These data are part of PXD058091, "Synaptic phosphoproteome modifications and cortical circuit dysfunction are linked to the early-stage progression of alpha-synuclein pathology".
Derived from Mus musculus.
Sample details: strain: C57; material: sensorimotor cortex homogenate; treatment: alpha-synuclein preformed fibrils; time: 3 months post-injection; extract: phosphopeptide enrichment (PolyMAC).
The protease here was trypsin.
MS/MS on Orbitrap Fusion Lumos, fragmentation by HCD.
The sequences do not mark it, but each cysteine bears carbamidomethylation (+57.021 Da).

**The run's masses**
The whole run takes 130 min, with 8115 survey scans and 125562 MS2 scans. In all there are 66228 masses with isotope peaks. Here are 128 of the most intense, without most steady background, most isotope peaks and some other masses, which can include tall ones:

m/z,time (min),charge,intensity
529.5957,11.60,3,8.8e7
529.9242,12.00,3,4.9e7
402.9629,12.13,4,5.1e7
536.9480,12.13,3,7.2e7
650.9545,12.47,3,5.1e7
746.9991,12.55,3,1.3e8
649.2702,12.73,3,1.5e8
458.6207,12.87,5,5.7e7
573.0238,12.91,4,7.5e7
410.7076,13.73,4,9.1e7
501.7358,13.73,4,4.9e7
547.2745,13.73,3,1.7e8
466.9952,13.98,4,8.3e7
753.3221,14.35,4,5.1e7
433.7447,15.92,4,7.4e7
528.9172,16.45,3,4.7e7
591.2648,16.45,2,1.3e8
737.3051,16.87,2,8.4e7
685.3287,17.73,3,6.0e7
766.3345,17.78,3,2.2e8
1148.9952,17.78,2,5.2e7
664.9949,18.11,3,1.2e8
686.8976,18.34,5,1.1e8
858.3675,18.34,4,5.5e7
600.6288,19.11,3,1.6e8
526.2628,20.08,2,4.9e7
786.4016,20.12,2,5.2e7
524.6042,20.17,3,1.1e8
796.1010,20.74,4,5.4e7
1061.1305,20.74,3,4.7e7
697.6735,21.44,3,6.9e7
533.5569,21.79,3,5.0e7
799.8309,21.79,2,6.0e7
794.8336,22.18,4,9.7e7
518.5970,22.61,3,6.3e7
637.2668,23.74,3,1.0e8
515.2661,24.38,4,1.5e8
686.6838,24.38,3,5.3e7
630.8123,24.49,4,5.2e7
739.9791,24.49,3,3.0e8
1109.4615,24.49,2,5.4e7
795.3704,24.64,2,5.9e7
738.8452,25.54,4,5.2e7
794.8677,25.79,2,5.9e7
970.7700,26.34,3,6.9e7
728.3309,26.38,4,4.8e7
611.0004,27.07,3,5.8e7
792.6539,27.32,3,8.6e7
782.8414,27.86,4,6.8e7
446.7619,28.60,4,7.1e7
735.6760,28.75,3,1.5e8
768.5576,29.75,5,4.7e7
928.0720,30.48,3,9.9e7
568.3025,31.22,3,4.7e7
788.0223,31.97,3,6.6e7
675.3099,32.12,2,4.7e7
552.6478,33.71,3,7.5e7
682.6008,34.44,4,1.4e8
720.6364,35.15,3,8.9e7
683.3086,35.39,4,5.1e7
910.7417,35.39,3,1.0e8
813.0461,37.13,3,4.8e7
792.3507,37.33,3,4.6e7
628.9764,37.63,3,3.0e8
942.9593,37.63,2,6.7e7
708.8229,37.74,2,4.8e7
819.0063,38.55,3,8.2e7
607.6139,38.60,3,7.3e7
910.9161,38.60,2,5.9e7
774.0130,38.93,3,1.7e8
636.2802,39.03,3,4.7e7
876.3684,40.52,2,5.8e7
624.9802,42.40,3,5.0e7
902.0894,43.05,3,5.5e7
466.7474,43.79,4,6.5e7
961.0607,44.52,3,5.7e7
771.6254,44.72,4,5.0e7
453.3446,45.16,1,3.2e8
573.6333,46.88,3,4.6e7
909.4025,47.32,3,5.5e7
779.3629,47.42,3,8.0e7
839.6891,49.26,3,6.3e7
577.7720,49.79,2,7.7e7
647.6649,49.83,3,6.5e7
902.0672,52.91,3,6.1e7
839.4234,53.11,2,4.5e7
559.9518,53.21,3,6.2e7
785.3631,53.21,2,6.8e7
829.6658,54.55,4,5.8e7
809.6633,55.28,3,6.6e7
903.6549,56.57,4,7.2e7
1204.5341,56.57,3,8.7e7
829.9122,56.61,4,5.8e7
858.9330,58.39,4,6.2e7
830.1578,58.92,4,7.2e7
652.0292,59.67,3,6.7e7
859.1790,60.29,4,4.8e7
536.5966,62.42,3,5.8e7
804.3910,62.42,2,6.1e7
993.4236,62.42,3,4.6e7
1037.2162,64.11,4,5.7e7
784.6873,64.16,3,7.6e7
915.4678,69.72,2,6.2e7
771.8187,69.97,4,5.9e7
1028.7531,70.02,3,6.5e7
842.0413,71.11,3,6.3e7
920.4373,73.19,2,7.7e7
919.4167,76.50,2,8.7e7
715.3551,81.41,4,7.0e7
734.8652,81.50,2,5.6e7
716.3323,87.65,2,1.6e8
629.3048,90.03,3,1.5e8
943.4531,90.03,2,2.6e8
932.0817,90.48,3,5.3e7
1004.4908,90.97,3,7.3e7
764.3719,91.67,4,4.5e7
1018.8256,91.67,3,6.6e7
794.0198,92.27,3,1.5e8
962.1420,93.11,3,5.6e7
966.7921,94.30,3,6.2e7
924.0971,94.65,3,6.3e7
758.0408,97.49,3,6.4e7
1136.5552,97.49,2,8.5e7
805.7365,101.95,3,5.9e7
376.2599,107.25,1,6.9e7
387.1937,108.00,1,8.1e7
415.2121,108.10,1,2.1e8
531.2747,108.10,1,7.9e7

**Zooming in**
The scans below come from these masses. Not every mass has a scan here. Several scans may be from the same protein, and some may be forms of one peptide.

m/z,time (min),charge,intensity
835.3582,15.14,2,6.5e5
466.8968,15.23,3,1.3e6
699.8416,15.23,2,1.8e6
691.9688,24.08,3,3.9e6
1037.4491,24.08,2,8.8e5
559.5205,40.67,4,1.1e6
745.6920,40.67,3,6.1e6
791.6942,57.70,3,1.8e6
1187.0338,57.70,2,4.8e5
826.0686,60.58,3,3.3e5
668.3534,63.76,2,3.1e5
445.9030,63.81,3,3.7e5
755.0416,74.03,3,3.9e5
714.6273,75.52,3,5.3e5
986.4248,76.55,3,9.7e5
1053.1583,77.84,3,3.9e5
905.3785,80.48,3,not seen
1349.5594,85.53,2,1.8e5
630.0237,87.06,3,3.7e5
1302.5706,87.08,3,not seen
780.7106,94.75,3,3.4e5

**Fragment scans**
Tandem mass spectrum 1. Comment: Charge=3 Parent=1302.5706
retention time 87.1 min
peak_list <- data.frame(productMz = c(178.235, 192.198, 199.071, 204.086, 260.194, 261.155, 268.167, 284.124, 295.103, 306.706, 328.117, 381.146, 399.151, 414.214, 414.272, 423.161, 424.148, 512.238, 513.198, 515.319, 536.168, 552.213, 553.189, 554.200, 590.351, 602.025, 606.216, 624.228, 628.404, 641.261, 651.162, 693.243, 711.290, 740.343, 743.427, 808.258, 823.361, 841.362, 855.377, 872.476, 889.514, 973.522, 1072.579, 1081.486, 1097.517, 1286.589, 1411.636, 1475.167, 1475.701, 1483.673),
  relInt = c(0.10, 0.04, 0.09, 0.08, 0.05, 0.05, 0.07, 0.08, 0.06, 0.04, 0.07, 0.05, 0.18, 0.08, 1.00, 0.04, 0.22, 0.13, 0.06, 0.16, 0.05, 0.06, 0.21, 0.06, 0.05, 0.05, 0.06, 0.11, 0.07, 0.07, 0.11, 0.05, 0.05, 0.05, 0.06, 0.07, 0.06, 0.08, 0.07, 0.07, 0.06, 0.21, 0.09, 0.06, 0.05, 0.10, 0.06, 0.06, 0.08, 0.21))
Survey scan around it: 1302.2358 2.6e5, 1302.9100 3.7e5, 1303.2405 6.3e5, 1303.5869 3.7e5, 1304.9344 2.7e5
Fragment matches:
260.194,y2
268.167,LPG internal
284.124,PGE internal
399.151,PGED internal
414.272,y4
512.238,PGEDI internal
515.319,y5
628.404,y6
651.162,b5-NH3
743.427,y7
808.258,b7-H2O
841.362,b8-H3PO4
872.476,y8
973.522,y9
1072.579,y10
1475.167,y26-NH3++
1483.673,y26++
Best match: QNS[Phospho]EEASLPGEDIVEDNKSCNCEFVTEDLTPGLK isolated at M+1
Posterior probability: 75%
Not ruled out: QNSEEAS[Phospho]LPGEDIVEDNKSCNCEFVTEDLTPGLK isolated at M+1, probability 10%
The peaks do not settle the modification site.

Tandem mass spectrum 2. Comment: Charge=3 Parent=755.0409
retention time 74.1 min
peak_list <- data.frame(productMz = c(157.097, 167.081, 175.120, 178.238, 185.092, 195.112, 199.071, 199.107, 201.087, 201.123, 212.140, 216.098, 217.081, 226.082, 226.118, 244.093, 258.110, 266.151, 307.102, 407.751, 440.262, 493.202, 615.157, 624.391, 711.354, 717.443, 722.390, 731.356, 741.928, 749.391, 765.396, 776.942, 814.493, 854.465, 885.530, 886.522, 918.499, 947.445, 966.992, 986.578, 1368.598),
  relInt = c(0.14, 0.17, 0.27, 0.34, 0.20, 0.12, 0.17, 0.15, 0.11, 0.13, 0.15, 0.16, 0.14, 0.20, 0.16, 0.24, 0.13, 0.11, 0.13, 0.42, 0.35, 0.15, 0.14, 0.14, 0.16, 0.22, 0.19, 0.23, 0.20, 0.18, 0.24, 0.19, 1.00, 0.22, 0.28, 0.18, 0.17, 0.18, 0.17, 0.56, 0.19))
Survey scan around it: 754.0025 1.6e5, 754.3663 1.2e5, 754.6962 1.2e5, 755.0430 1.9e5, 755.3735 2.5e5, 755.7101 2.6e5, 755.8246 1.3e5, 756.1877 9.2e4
Fragment matches:
157.097,SP-CO internal
167.081,SP-H2O internal
175.120,y1
185.092,SP internal
199.107,PT internal
216.098,a2
226.082,b2-H2O
244.093,b2
407.751,y7++
717.443,y6
722.390,parent-H3PO4+++
741.928,y14++
814.493,y7
885.530,y8
966.992,y18++
986.578,y9
Best match: ENSPSVS[Phospho]PTANITAPFGLKPR
Posterior probability: 55%
Not ruled out: ENSPS[Phospho]VSPTANITAPFGLKPR, probability 25%; ENS[Phospho]PSVSPTANITAPFGLKPR, probability 10%
The peaks do not settle the modification site.

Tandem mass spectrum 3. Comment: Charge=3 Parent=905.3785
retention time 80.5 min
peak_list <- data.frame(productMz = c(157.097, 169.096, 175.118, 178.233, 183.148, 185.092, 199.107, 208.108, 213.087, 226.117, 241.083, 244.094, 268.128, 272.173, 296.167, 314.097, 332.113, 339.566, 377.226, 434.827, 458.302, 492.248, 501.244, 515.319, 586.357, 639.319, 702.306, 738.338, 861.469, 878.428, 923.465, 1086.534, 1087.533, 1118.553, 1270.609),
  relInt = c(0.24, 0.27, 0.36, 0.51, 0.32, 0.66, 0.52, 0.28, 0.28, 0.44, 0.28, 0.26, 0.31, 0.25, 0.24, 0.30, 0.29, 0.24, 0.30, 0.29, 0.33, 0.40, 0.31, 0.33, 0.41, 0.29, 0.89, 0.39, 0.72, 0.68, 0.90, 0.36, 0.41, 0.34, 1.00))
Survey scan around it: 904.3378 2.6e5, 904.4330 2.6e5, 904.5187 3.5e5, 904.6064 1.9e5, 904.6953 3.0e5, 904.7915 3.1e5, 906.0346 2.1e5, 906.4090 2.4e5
Fragment matches:
314.097,b3-H2O
332.113,b3
377.226,y3
492.248,y4
639.319,y5
702.306,b7
923.465,y9
1086.534,y10
1087.533,y10 M+1
1270.609,y12
Best match: DSENKGASS[Phospho]PDM[Oxidation]EPSYGGGLFDMVK
Posterior probability: 65%
Not ruled out: DSENKGAS[Phospho]SPDM[Oxidation]EPSYGGGLFDMVK, probability 20%
The peaks do not settle the modification site.

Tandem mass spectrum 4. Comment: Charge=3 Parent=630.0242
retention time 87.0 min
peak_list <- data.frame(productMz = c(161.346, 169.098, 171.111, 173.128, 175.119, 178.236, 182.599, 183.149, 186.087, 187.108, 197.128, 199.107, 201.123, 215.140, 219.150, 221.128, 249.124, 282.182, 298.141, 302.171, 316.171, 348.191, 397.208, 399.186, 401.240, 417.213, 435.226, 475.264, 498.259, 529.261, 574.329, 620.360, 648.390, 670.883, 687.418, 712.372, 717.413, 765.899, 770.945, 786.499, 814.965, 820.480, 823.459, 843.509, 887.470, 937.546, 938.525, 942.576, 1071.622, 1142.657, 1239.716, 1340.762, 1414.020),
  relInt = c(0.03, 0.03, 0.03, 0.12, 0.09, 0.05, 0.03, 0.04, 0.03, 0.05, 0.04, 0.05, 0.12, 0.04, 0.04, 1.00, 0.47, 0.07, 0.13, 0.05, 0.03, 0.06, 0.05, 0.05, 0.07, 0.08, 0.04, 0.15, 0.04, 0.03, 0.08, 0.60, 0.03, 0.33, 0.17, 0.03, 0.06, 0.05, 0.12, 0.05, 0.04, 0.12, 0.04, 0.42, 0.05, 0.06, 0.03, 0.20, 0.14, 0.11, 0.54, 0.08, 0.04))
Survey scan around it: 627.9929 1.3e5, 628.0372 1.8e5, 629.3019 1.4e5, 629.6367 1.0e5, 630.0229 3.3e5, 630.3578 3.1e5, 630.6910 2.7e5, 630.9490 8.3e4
Fragment matches:
169.098,PA internal
173.128,SI-CO internal
175.119,y1
187.108,VS internal
197.128,IT-H2O internal
199.107,TP internal
201.123,SI internal
215.140,IT internal
221.128,a2
249.124,b2
298.141,PAE internal
302.171,SIT internal
348.191,b3
397.208,PAEV internal
401.240,VSIT internal
417.213,b4-H2O
435.226,b4
475.264,y4
574.329,y5
620.360,y12++
670.883,y13++
687.418,y6
770.945,y15++
820.480,y16++
843.509,y8
942.576,y9
1071.622,y10
1142.657,y11
1239.716,y12
1340.762,y13
Best match: TFVSITPAEVGVLVGKDR
Posterior probability: 99%

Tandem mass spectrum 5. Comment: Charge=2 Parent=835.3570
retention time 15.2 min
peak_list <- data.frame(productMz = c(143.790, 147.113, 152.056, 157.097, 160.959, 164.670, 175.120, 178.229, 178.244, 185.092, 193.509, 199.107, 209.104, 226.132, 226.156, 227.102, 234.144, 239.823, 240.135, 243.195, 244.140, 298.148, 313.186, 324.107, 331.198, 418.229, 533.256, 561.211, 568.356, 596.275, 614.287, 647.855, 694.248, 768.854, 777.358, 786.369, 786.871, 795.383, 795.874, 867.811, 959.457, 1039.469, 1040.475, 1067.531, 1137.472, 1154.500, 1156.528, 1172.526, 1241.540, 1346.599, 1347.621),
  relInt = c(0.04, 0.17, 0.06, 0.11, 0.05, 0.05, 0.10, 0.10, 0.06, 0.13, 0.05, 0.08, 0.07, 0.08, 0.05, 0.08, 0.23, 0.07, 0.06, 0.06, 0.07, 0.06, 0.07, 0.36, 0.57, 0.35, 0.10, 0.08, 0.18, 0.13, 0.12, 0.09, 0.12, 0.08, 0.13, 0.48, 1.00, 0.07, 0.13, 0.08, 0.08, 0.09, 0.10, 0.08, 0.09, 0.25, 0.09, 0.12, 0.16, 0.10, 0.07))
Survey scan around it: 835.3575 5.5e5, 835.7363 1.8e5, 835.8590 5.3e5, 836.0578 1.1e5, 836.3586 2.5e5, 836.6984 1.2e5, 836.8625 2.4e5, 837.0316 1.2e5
Fragment matches:
147.113,y1
157.097,PS-CO internal
185.092,PS internal
226.132,b2-H3PO4
234.144,y2
313.186,y3-H2O
324.107,b2
331.198,y3
418.229,y4
533.256,y5
561.211,b5-H2O
596.275,b6-H3PO4
694.248,b6
786.369,parent-H3PO4++
1154.500,b11-H3PO4
1241.540,b12-H3PO4
1346.599,y13
Best match: RS[Phospho]PSADQSLDDSPSK
Posterior probability: 95%

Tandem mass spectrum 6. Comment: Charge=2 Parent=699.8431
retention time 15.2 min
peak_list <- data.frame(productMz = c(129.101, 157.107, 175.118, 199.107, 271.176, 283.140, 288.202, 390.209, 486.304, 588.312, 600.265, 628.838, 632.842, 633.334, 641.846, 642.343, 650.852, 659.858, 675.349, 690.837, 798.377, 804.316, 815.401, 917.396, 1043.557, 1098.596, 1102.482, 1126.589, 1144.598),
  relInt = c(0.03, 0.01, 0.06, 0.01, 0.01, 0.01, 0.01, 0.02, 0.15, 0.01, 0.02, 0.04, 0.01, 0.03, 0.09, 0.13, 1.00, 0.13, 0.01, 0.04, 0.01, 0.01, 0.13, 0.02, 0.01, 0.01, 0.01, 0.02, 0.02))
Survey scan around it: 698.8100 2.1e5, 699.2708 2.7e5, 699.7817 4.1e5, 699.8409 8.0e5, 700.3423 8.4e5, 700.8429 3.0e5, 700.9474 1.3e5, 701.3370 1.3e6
Fragment matches:
157.107,y1-H2O
175.118,y1
199.107,PT internal
271.176,y2-NH3
288.202,y2
486.304,y4
588.312,b6
650.852,parent-H3PO4++
675.349,b7
690.837,parent-H2O++
815.401,b9-H3PO4
1043.557,y11-H3PO4
1126.589,b12-H3PO4
1144.598,y12-H3PO4
Best match: RTATSASAS[Phospho]PTLR
Posterior probability: 95%

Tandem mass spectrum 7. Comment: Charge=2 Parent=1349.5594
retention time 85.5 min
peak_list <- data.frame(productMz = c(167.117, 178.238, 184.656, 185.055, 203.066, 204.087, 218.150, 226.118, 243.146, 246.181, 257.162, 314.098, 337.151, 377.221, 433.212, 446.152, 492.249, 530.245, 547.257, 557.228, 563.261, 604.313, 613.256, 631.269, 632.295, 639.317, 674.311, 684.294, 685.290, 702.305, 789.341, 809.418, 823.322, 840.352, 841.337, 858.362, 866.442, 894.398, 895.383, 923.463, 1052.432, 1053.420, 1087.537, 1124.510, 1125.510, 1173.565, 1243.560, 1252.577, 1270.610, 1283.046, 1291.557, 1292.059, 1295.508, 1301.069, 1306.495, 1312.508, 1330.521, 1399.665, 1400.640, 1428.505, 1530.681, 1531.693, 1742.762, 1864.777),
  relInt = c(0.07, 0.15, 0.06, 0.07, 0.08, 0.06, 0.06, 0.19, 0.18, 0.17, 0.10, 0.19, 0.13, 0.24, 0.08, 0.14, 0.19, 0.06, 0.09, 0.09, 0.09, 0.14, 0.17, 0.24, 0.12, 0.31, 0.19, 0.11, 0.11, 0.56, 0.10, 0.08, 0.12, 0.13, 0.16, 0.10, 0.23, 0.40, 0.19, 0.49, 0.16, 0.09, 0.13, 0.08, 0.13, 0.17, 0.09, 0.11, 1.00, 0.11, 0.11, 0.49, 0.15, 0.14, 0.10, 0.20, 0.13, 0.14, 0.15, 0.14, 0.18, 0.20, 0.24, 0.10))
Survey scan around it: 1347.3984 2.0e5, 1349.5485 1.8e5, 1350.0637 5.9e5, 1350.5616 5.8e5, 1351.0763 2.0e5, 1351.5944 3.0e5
Fragment matches:
185.055,b2-H2O
203.066,b2
243.146,NK internal
246.181,y2
257.162,KGA internal
314.098,b3-H2O
377.221,y3
446.152,b4
492.249,y4
557.228,b5-NH3
613.256,b6-H2O
631.269,b6
639.317,y5
674.311,a7
684.294,b7-H2O
702.305,b7
789.341,b8
809.418,y7
858.362,b9-H3PO4
866.442,y8
923.463,y9
1173.565,y11
1270.610,y12
1283.046,y24-H2O++
1292.059,y24++
1330.521,b13-H3PO4
1399.665,y13
1428.505,b13
1530.681,y14
1531.693,y14 M+1
1742.762,y16
Best match: DSENKGASS[Phospho]PDMEPSYGGGLFDMVK
Posterior probability: 98%

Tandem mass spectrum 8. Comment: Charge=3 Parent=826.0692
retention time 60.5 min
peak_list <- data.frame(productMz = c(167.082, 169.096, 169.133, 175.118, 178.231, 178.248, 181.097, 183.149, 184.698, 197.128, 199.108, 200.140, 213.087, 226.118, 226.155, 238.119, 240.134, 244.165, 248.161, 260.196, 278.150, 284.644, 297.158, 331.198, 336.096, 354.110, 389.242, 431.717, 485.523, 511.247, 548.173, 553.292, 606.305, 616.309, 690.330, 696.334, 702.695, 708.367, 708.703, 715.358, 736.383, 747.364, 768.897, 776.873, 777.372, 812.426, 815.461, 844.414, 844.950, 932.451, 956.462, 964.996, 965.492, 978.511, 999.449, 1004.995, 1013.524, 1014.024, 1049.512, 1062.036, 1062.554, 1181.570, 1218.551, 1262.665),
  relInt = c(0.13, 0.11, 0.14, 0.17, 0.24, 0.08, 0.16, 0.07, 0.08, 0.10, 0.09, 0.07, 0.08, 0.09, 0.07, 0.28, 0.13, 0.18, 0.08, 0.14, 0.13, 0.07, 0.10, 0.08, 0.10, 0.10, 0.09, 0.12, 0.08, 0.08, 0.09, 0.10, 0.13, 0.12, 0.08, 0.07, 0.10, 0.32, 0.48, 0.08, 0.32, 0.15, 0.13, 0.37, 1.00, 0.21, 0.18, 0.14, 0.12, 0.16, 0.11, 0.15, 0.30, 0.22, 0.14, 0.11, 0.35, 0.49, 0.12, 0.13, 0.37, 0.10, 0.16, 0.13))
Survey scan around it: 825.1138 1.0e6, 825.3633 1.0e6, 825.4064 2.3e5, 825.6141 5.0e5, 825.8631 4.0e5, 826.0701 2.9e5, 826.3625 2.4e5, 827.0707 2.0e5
Fragment matches:
260.196,y2
336.096,b3-H2O
354.110,b3
389.242,y3
708.367,y19+++
708.703,y19+++ M+1
815.461,y7
964.996,y17++
965.492,y17++ M+1
978.511,y8
1004.995,y18-NH3++
1013.524,y18++
1014.024,y18++ M+1
1062.036,y19++
Best match: ATT[Phospho]PPNQGRPDSPVYANLQELK
Posterior probability: 65%
Not ruled out: AT[Phospho]TPPNQGRPDSPVYANLQELK, probability 25%
The peaks do not settle the modification site.

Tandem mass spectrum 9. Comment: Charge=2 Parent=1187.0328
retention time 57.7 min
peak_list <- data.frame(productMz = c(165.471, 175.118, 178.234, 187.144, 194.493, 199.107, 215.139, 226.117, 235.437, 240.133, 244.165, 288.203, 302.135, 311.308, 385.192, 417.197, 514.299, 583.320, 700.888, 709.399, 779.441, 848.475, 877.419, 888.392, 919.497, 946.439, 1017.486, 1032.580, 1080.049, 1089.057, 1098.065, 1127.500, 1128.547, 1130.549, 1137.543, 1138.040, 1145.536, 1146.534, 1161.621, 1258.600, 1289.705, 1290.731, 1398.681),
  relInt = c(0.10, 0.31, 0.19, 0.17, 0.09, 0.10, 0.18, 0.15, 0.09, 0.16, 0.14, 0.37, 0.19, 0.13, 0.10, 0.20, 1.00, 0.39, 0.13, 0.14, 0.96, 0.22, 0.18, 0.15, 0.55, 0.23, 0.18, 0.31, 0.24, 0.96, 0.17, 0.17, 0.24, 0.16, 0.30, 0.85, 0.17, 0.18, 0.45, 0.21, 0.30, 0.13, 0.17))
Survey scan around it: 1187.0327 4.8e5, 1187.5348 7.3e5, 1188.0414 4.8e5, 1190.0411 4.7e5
Fragment matches:
175.118,y1
187.144,a2
215.139,b2
288.203,y2
302.135,SDV internal
417.197,b4
514.299,y4
583.320,y5-H3PO4
779.441,y7-H3PO4
877.419,y7
888.392,b8
946.439,y8-H3PO4
1017.486,y9-H3PO4
1130.549,y10-H3PO4
1138.040,parent-H3PO4++
1145.536,b10
1146.534,b10 M+1
1258.600,b11
1398.681,b13-H3PO4
Best match: TLSDVEDQKELAS[Phospho]PVS[Phospho]PELR
Posterior probability: 99%

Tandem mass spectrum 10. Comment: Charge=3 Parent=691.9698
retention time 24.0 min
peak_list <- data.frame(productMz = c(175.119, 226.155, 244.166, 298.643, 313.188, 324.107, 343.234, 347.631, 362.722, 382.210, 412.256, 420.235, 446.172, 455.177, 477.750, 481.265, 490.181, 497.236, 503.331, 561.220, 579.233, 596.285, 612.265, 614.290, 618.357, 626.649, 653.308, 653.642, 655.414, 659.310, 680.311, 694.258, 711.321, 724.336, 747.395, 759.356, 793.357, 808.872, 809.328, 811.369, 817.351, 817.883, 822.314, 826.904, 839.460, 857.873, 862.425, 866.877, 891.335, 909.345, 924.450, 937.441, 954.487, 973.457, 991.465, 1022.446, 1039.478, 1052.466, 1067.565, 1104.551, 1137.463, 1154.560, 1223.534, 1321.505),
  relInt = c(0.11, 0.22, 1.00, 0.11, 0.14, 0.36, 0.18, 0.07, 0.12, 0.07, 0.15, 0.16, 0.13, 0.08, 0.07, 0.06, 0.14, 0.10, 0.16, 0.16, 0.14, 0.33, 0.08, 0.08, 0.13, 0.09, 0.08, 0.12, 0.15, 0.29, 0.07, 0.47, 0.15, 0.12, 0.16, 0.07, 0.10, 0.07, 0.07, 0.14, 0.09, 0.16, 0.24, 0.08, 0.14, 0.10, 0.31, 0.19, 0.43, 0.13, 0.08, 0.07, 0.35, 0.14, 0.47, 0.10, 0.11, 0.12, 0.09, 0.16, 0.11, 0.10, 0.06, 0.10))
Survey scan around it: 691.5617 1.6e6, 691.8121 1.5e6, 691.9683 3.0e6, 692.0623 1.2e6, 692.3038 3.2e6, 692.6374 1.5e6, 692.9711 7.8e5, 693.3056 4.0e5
Against scan 5, the neutral mass is about 404.19 Da heavier. Shared peaks include that scan's b2 and b6. Shifted by that mass: scan 5's y5 to 937.441 (y8 here).
Fragment matches:
226.155,y2-H2O
244.166,y2
298.643,b6-H3PO4++
313.188,PSK internal
324.107,b2
343.234,y3
347.631,b6++
362.722,y7-H3PO4++
412.256,PSKV internal
420.235,y8-H3PO4++
446.172,b8-H2O++
455.177,b8++
477.750,y9-H3PO4++
490.181,b4-H2O
561.220,b5-H2O
579.233,b5
596.285,b6-H3PO4
655.414,y6
659.310,parent-H3PO4+++
694.258,b6
724.336,b7-H3PO4
811.369,b8-H3PO4
817.351,b15-H3PO4++
822.314,b7
826.904,y16-H3PO4++
839.460,y8-H3PO4
866.877,b16-H3PO4++
891.335,b8-H2O
909.345,b8
924.450,b9-H3PO4
937.441,y8
954.487,y9-H3PO4
1039.478,b10-H3PO4
1052.466,y9
1067.565,y10-H3PO4
1137.463,b10
1321.505,b12-H3PO4
Best match: RS[Phospho]PSADQSLDDS[Phospho]PSKVPK
Posterior probability: 98%

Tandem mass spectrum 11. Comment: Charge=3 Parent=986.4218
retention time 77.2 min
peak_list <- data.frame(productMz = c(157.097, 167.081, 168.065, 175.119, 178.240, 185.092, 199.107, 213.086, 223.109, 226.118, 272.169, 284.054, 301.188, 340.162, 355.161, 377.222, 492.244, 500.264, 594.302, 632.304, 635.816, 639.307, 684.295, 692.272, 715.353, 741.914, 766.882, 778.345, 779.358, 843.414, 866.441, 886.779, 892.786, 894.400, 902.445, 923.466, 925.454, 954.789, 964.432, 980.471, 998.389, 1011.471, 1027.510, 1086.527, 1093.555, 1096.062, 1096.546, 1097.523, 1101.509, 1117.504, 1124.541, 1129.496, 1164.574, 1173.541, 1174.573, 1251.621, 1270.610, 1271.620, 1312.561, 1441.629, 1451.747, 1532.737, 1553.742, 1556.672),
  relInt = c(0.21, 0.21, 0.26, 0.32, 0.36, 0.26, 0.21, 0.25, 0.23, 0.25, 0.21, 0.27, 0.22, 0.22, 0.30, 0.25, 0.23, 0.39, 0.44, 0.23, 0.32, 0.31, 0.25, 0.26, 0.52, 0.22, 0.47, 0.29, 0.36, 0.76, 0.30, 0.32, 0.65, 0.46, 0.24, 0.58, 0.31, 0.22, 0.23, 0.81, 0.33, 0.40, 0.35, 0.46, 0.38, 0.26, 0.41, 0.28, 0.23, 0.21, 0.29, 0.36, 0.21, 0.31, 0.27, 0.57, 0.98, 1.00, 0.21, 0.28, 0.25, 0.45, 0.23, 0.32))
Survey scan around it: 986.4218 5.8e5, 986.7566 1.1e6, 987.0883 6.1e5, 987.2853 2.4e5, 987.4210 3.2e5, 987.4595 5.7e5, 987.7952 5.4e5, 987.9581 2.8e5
Fragment matches:
377.222,y3
492.244,y4
635.816,y12++
639.307,y5
866.441,y8
923.466,y9
1086.527,y10
1117.504,b11-H3PO4
1173.541,y11
1270.610,y12
1271.620,y12 M+1
Best match: MKDSENKGASS[Phospho]PDMEPSYGGGLFDMVK
Posterior probability: 50%
Not ruled out: MKDS[Phospho]ENKGASSPDMEPSYGGGLFDMVK, probability 25%; MKDSENKGAS[Phospho]SPDMEPSYGGGLFDMVK, probability 15%
The peaks do not settle the modification site.

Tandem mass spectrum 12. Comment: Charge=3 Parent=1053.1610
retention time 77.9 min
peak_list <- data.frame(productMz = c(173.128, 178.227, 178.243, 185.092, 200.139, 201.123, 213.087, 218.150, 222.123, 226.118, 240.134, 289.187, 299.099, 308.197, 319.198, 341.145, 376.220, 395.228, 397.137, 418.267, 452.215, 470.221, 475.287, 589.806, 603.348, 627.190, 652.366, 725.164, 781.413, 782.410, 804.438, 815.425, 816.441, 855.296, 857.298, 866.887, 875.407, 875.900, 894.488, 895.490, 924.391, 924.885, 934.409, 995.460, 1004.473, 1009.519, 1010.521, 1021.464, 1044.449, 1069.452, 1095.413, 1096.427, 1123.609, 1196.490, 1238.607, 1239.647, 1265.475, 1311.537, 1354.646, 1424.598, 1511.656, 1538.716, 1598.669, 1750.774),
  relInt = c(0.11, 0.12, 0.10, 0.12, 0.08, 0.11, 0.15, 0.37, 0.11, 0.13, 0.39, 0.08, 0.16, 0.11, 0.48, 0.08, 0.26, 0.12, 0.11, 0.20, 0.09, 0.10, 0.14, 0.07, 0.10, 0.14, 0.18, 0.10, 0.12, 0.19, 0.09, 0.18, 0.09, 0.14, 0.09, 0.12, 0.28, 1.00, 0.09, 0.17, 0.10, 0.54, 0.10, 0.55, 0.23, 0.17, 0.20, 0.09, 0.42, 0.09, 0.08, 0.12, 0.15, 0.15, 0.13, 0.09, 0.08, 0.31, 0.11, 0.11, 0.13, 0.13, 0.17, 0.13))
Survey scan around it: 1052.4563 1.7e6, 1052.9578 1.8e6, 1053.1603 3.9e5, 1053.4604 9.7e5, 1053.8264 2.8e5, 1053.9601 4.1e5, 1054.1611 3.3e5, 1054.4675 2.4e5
Fragment matches:
173.128,a2
200.139,y2-H2O
201.123,b2
218.150,y2
289.187,y3
376.220,y4
475.287,y5
603.348,y6
815.425,y8
1069.452,y10
Best match: TVPSPPISPQALVEGENDEQSS[Phospho]PDQVSAAK
Posterior probability: 60%
Not ruled out: TVPSPPISPQALVEGENDEQS[Phospho]SPDQVSAAK, probability 25%
The peaks do not settle the modification site.

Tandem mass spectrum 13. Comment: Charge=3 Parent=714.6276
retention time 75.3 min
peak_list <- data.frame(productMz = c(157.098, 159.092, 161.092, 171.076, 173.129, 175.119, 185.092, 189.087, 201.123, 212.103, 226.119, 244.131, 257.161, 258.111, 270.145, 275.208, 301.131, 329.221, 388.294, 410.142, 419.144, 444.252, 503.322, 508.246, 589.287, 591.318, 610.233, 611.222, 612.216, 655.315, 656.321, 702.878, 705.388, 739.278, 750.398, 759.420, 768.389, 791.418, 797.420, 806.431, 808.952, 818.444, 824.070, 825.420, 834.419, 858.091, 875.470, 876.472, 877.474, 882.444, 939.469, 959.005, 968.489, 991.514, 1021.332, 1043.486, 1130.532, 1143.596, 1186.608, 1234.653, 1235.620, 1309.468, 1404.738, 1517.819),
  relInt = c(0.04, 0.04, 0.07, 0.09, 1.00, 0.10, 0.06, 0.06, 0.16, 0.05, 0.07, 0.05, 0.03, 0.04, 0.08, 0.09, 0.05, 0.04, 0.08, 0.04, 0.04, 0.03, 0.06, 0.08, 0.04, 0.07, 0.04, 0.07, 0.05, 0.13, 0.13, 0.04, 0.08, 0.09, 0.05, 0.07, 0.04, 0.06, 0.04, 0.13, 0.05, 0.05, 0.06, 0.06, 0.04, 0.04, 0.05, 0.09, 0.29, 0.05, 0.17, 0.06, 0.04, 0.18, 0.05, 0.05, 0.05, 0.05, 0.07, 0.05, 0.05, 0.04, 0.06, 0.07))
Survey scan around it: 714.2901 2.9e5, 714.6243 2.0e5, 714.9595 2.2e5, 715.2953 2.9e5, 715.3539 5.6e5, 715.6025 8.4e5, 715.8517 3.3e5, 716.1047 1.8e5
Fragment matches:
329.221,y3-CH4SO
508.246,y4
591.318,y5-CH4SO
655.315,y5
656.321,y5 M+1
818.444,y8-CH4SO
825.420,y7
875.470,y9-CH4SO
876.472,y9-CH4SO M+1
882.444,y8
939.469,y9
1021.332,b10-H2O
Best match: GASS[Phospho]PDMEPSYGGGLFDM[Oxidation]VK isolated at M+1
Posterior probability: 50%
Not ruled out: GASSPDMEPS[Phospho]YGGGLFDM[Oxidation]VK isolated at M+1, probability 20%; GASSPDMEPSY[Phospho]GGGLFDM[Oxidation]VK isolated at M+1, probability 10%; GAS[Phospho]SPDMEPSYGGGLFDM[Oxidation]VK isolated at M+1, probability 10%
The peaks do not settle the modification site.

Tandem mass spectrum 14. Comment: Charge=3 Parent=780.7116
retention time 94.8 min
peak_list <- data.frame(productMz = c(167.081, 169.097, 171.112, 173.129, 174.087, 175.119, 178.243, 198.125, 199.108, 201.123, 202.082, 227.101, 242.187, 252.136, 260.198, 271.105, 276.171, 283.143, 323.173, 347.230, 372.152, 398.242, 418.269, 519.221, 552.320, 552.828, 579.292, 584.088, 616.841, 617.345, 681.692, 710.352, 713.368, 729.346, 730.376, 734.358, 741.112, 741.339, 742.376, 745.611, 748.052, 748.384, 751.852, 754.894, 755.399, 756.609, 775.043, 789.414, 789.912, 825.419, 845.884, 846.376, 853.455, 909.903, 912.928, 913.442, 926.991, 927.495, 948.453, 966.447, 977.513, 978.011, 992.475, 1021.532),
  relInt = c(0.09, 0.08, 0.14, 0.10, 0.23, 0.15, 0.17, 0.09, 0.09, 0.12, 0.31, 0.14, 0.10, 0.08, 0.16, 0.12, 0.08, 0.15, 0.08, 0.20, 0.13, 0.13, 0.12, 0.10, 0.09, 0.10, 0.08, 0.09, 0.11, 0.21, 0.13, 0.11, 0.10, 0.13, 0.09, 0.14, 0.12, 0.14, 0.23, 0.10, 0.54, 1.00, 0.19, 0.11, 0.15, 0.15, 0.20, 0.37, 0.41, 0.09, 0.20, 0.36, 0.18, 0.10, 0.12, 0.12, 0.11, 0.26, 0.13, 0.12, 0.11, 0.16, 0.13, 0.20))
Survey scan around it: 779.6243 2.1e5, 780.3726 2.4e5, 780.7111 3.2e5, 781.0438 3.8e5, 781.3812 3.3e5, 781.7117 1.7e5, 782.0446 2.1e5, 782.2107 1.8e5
Fragment matches:
174.087,a2
201.123,y4-NH3++
202.082,b2
242.187,y2-H2O
260.198,y2
271.105,b3-H2O
347.230,y3
372.152,b4-H2O
418.269,y4
519.221,b5-H2O
552.320,y10++
616.841,y11++
734.358,b7-H3PO4
748.052,parent-H3PO4+++
748.384,parent-H3PO4+++ M+1
754.894,y13++
755.399,y13++ M+1
775.043,parent-NH3+++
789.414,y14-H3PO4++
789.912,y14-H3PO4++ M+1
853.455,y15-H3PO4++
912.928,b16-H3PO4++
926.991,y16-H3PO4++
948.453,b17-H3PO4++
977.513,y17-H3PO4++
978.011,y17-H3PO4++ M+1
Best match: NSSTFKS[Phospho]FEERVETTVASLK
Posterior probability: 95%

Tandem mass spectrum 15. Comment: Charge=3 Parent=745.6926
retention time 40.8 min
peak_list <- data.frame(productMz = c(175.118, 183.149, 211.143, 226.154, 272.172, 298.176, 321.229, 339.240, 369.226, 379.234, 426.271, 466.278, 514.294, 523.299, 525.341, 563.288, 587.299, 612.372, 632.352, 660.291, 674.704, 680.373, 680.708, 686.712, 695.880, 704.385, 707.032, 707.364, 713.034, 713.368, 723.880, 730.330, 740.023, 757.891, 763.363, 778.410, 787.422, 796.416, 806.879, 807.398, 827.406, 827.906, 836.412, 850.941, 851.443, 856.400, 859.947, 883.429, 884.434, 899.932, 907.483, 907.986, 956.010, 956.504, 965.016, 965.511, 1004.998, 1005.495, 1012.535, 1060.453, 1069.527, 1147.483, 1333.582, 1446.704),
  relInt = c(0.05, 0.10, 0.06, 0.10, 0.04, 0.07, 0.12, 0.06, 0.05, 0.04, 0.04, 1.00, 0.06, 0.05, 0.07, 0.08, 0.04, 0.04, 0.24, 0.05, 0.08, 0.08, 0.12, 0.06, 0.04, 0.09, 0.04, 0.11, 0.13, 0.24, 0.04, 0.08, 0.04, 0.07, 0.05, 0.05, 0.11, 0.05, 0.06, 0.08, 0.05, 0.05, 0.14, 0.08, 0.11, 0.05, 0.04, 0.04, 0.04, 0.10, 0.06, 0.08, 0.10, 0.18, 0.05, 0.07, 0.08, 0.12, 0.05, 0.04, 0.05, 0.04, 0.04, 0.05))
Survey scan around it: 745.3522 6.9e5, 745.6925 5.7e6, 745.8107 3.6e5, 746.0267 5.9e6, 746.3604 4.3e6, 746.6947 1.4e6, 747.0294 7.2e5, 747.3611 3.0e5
Fragment matches:
175.118,y1
183.149,PL-CO internal
211.143,PL internal
226.154,b2
272.172,y2
298.176,b6-NH3++
321.229,b3-H2O
339.240,b3
369.226,y3
426.271,b4
466.278,y4
525.341,b5
563.288,y10-H3PO4++
612.372,b6
632.352,y6-H3PO4
704.385,b14-H3PO4++
713.034,parent-H3PO4+++
713.368,parent-H3PO4+++ M+1
730.330,y6
740.023,parent-NH3+++
763.363,y14-H3PO4++
806.879,y15-H3PO4++
836.412,b16-H3PO4++
899.932,y17-H3PO4++
1004.998,y19-H3PO4++
1005.495,y19-H3PO4++ M+1
1012.535,b10
Best match: KPLSVSPSTDGLRS[Phospho]PS[Phospho]PPPR
Posterior probability: 95%

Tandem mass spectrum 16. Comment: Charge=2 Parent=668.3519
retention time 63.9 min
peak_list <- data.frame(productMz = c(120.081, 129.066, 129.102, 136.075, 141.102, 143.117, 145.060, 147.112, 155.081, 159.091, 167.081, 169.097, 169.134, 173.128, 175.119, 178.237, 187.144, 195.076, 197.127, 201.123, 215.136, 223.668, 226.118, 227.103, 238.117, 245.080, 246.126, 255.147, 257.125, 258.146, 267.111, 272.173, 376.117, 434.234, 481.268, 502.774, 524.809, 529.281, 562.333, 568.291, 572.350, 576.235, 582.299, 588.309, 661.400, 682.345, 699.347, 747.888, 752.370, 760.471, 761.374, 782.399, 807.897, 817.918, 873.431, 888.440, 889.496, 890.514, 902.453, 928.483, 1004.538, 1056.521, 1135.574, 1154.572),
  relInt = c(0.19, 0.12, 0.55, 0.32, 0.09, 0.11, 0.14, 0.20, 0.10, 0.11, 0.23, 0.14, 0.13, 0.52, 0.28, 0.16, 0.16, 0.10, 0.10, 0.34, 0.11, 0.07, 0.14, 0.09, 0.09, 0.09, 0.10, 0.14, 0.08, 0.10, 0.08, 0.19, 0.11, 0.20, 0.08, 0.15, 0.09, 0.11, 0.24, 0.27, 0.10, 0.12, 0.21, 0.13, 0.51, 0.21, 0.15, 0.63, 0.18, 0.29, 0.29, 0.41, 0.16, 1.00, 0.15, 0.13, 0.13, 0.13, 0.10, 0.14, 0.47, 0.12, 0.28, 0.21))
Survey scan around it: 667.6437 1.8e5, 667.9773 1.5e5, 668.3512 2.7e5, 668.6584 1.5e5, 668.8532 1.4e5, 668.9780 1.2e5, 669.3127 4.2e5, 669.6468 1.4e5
Fragment matches:
173.128,a2
175.119,y1
201.123,b2
376.117,MDE internal
434.234,y4
502.774,y9++
562.333,y5
568.291,y10++
576.235,b5
661.400,y6
760.471,y7
889.496,y8
902.453,b8
1004.538,y9
1056.521,b10-H2O
1135.574,y10
Best match: SLMDEVVKATSR
Posterior probability: 99%

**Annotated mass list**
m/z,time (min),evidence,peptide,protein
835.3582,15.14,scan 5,RS[Phospho]PSADQSLDDSPSK,Kcnq2 (or a close relative)
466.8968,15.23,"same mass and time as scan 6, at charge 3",RTATSASAS[Phospho]PTLR,Dnajc6
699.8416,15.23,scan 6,RTATSASAS[Phospho]PTLR,Dnajc6
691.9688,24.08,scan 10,RS[Phospho]PSADQSLDDS[Phospho]PSKVPK,Kcnq2 (or a close relative)
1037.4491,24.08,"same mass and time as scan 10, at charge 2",RS[Phospho]PSADQSLDDS[Phospho]PSKVPK,Kcnq2 (or a close relative)
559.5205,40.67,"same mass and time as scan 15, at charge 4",KPLSVSPSTDGLRS[Phospho]PS[Phospho]PPPR,Sorbs2 (or a close relative)
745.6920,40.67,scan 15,KPLSVSPSTDGLRS[Phospho]PS[Phospho]PPPR,Sorbs2 (or a close relative)
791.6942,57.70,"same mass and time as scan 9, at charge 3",TLSDVEDQKELAS[Phospho]PVS[Phospho]PELR,Ubr4
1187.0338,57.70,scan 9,TLSDVEDQKELAS[Phospho]PVS[Phospho]PELR,Ubr4
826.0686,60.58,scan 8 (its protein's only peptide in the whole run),ATT[Phospho]PPNQGRPDSPVYANLQELK (site uncertain),Arhgap12 (rests on one peptide)
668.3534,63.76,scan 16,SLMDEVVKATSR,Pgk1
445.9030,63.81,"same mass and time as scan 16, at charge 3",SLMDEVVKATSR,Pgk1
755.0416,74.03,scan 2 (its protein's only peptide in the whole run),ENSPSVS[Phospho]PTANITAPFGLKPR (site uncertain),Lrch1 (rests on one peptide)
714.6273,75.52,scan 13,GASS[Phospho]PDMEPSYGGGLFDM[Oxidation]VK isolated at M+1 (site uncertain),Dnajc6
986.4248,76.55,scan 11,MKDSENKGASS[Phospho]PDMEPSYGGGLFDMVK (site uncertain),Dnajc6
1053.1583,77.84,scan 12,TVPSPPISPQALVEGENDEQSS[Phospho]PDQVSAAK (site uncertain),Ubr4
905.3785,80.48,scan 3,DSENKGASS[Phospho]PDM[Oxidation]EPSYGGGLFDMVK (site uncertain),Dnajc6
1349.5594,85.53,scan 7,DSENKGASS[Phospho]PDMEPSYGGGLFDMVK,Dnajc6
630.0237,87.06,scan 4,TFVSITPAEVGVLVGKDR,Pfn1
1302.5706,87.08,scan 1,QNS[Phospho]EEASLPGEDIVEDNKSCNCEFVTEDLTPGLK isolated at M+1 (site uncertain),Kcnq2 (or a close relative)
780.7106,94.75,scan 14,NSSTFKS[Phospho]FEERVETTVASLK,Tpd52l1

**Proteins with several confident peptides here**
- Scans 1, 5 and 10: 3 peptides of Isoform 12 of Potassium voltage-gated channel subfamily KQT member 2 (Kcnq2, Q9Z351-12). These scans cover residues 465-482 and 505-538 of its 870 residues. Each could also come from a close relative.
- Scans 3, 6, 7, 11 and 13: 4 peptides of Auxilin (Dnajc6, Q80TZ3). These scans cover residues 26-52 and 587-599 of its 938 residues.
- Scans 9 and 12: 2 peptides of E3 ubiquitin-protein ligase UBR4 (Ubr4, A2AN08). These scans cover residues 166-185 and 205-234 of its 5180 residues.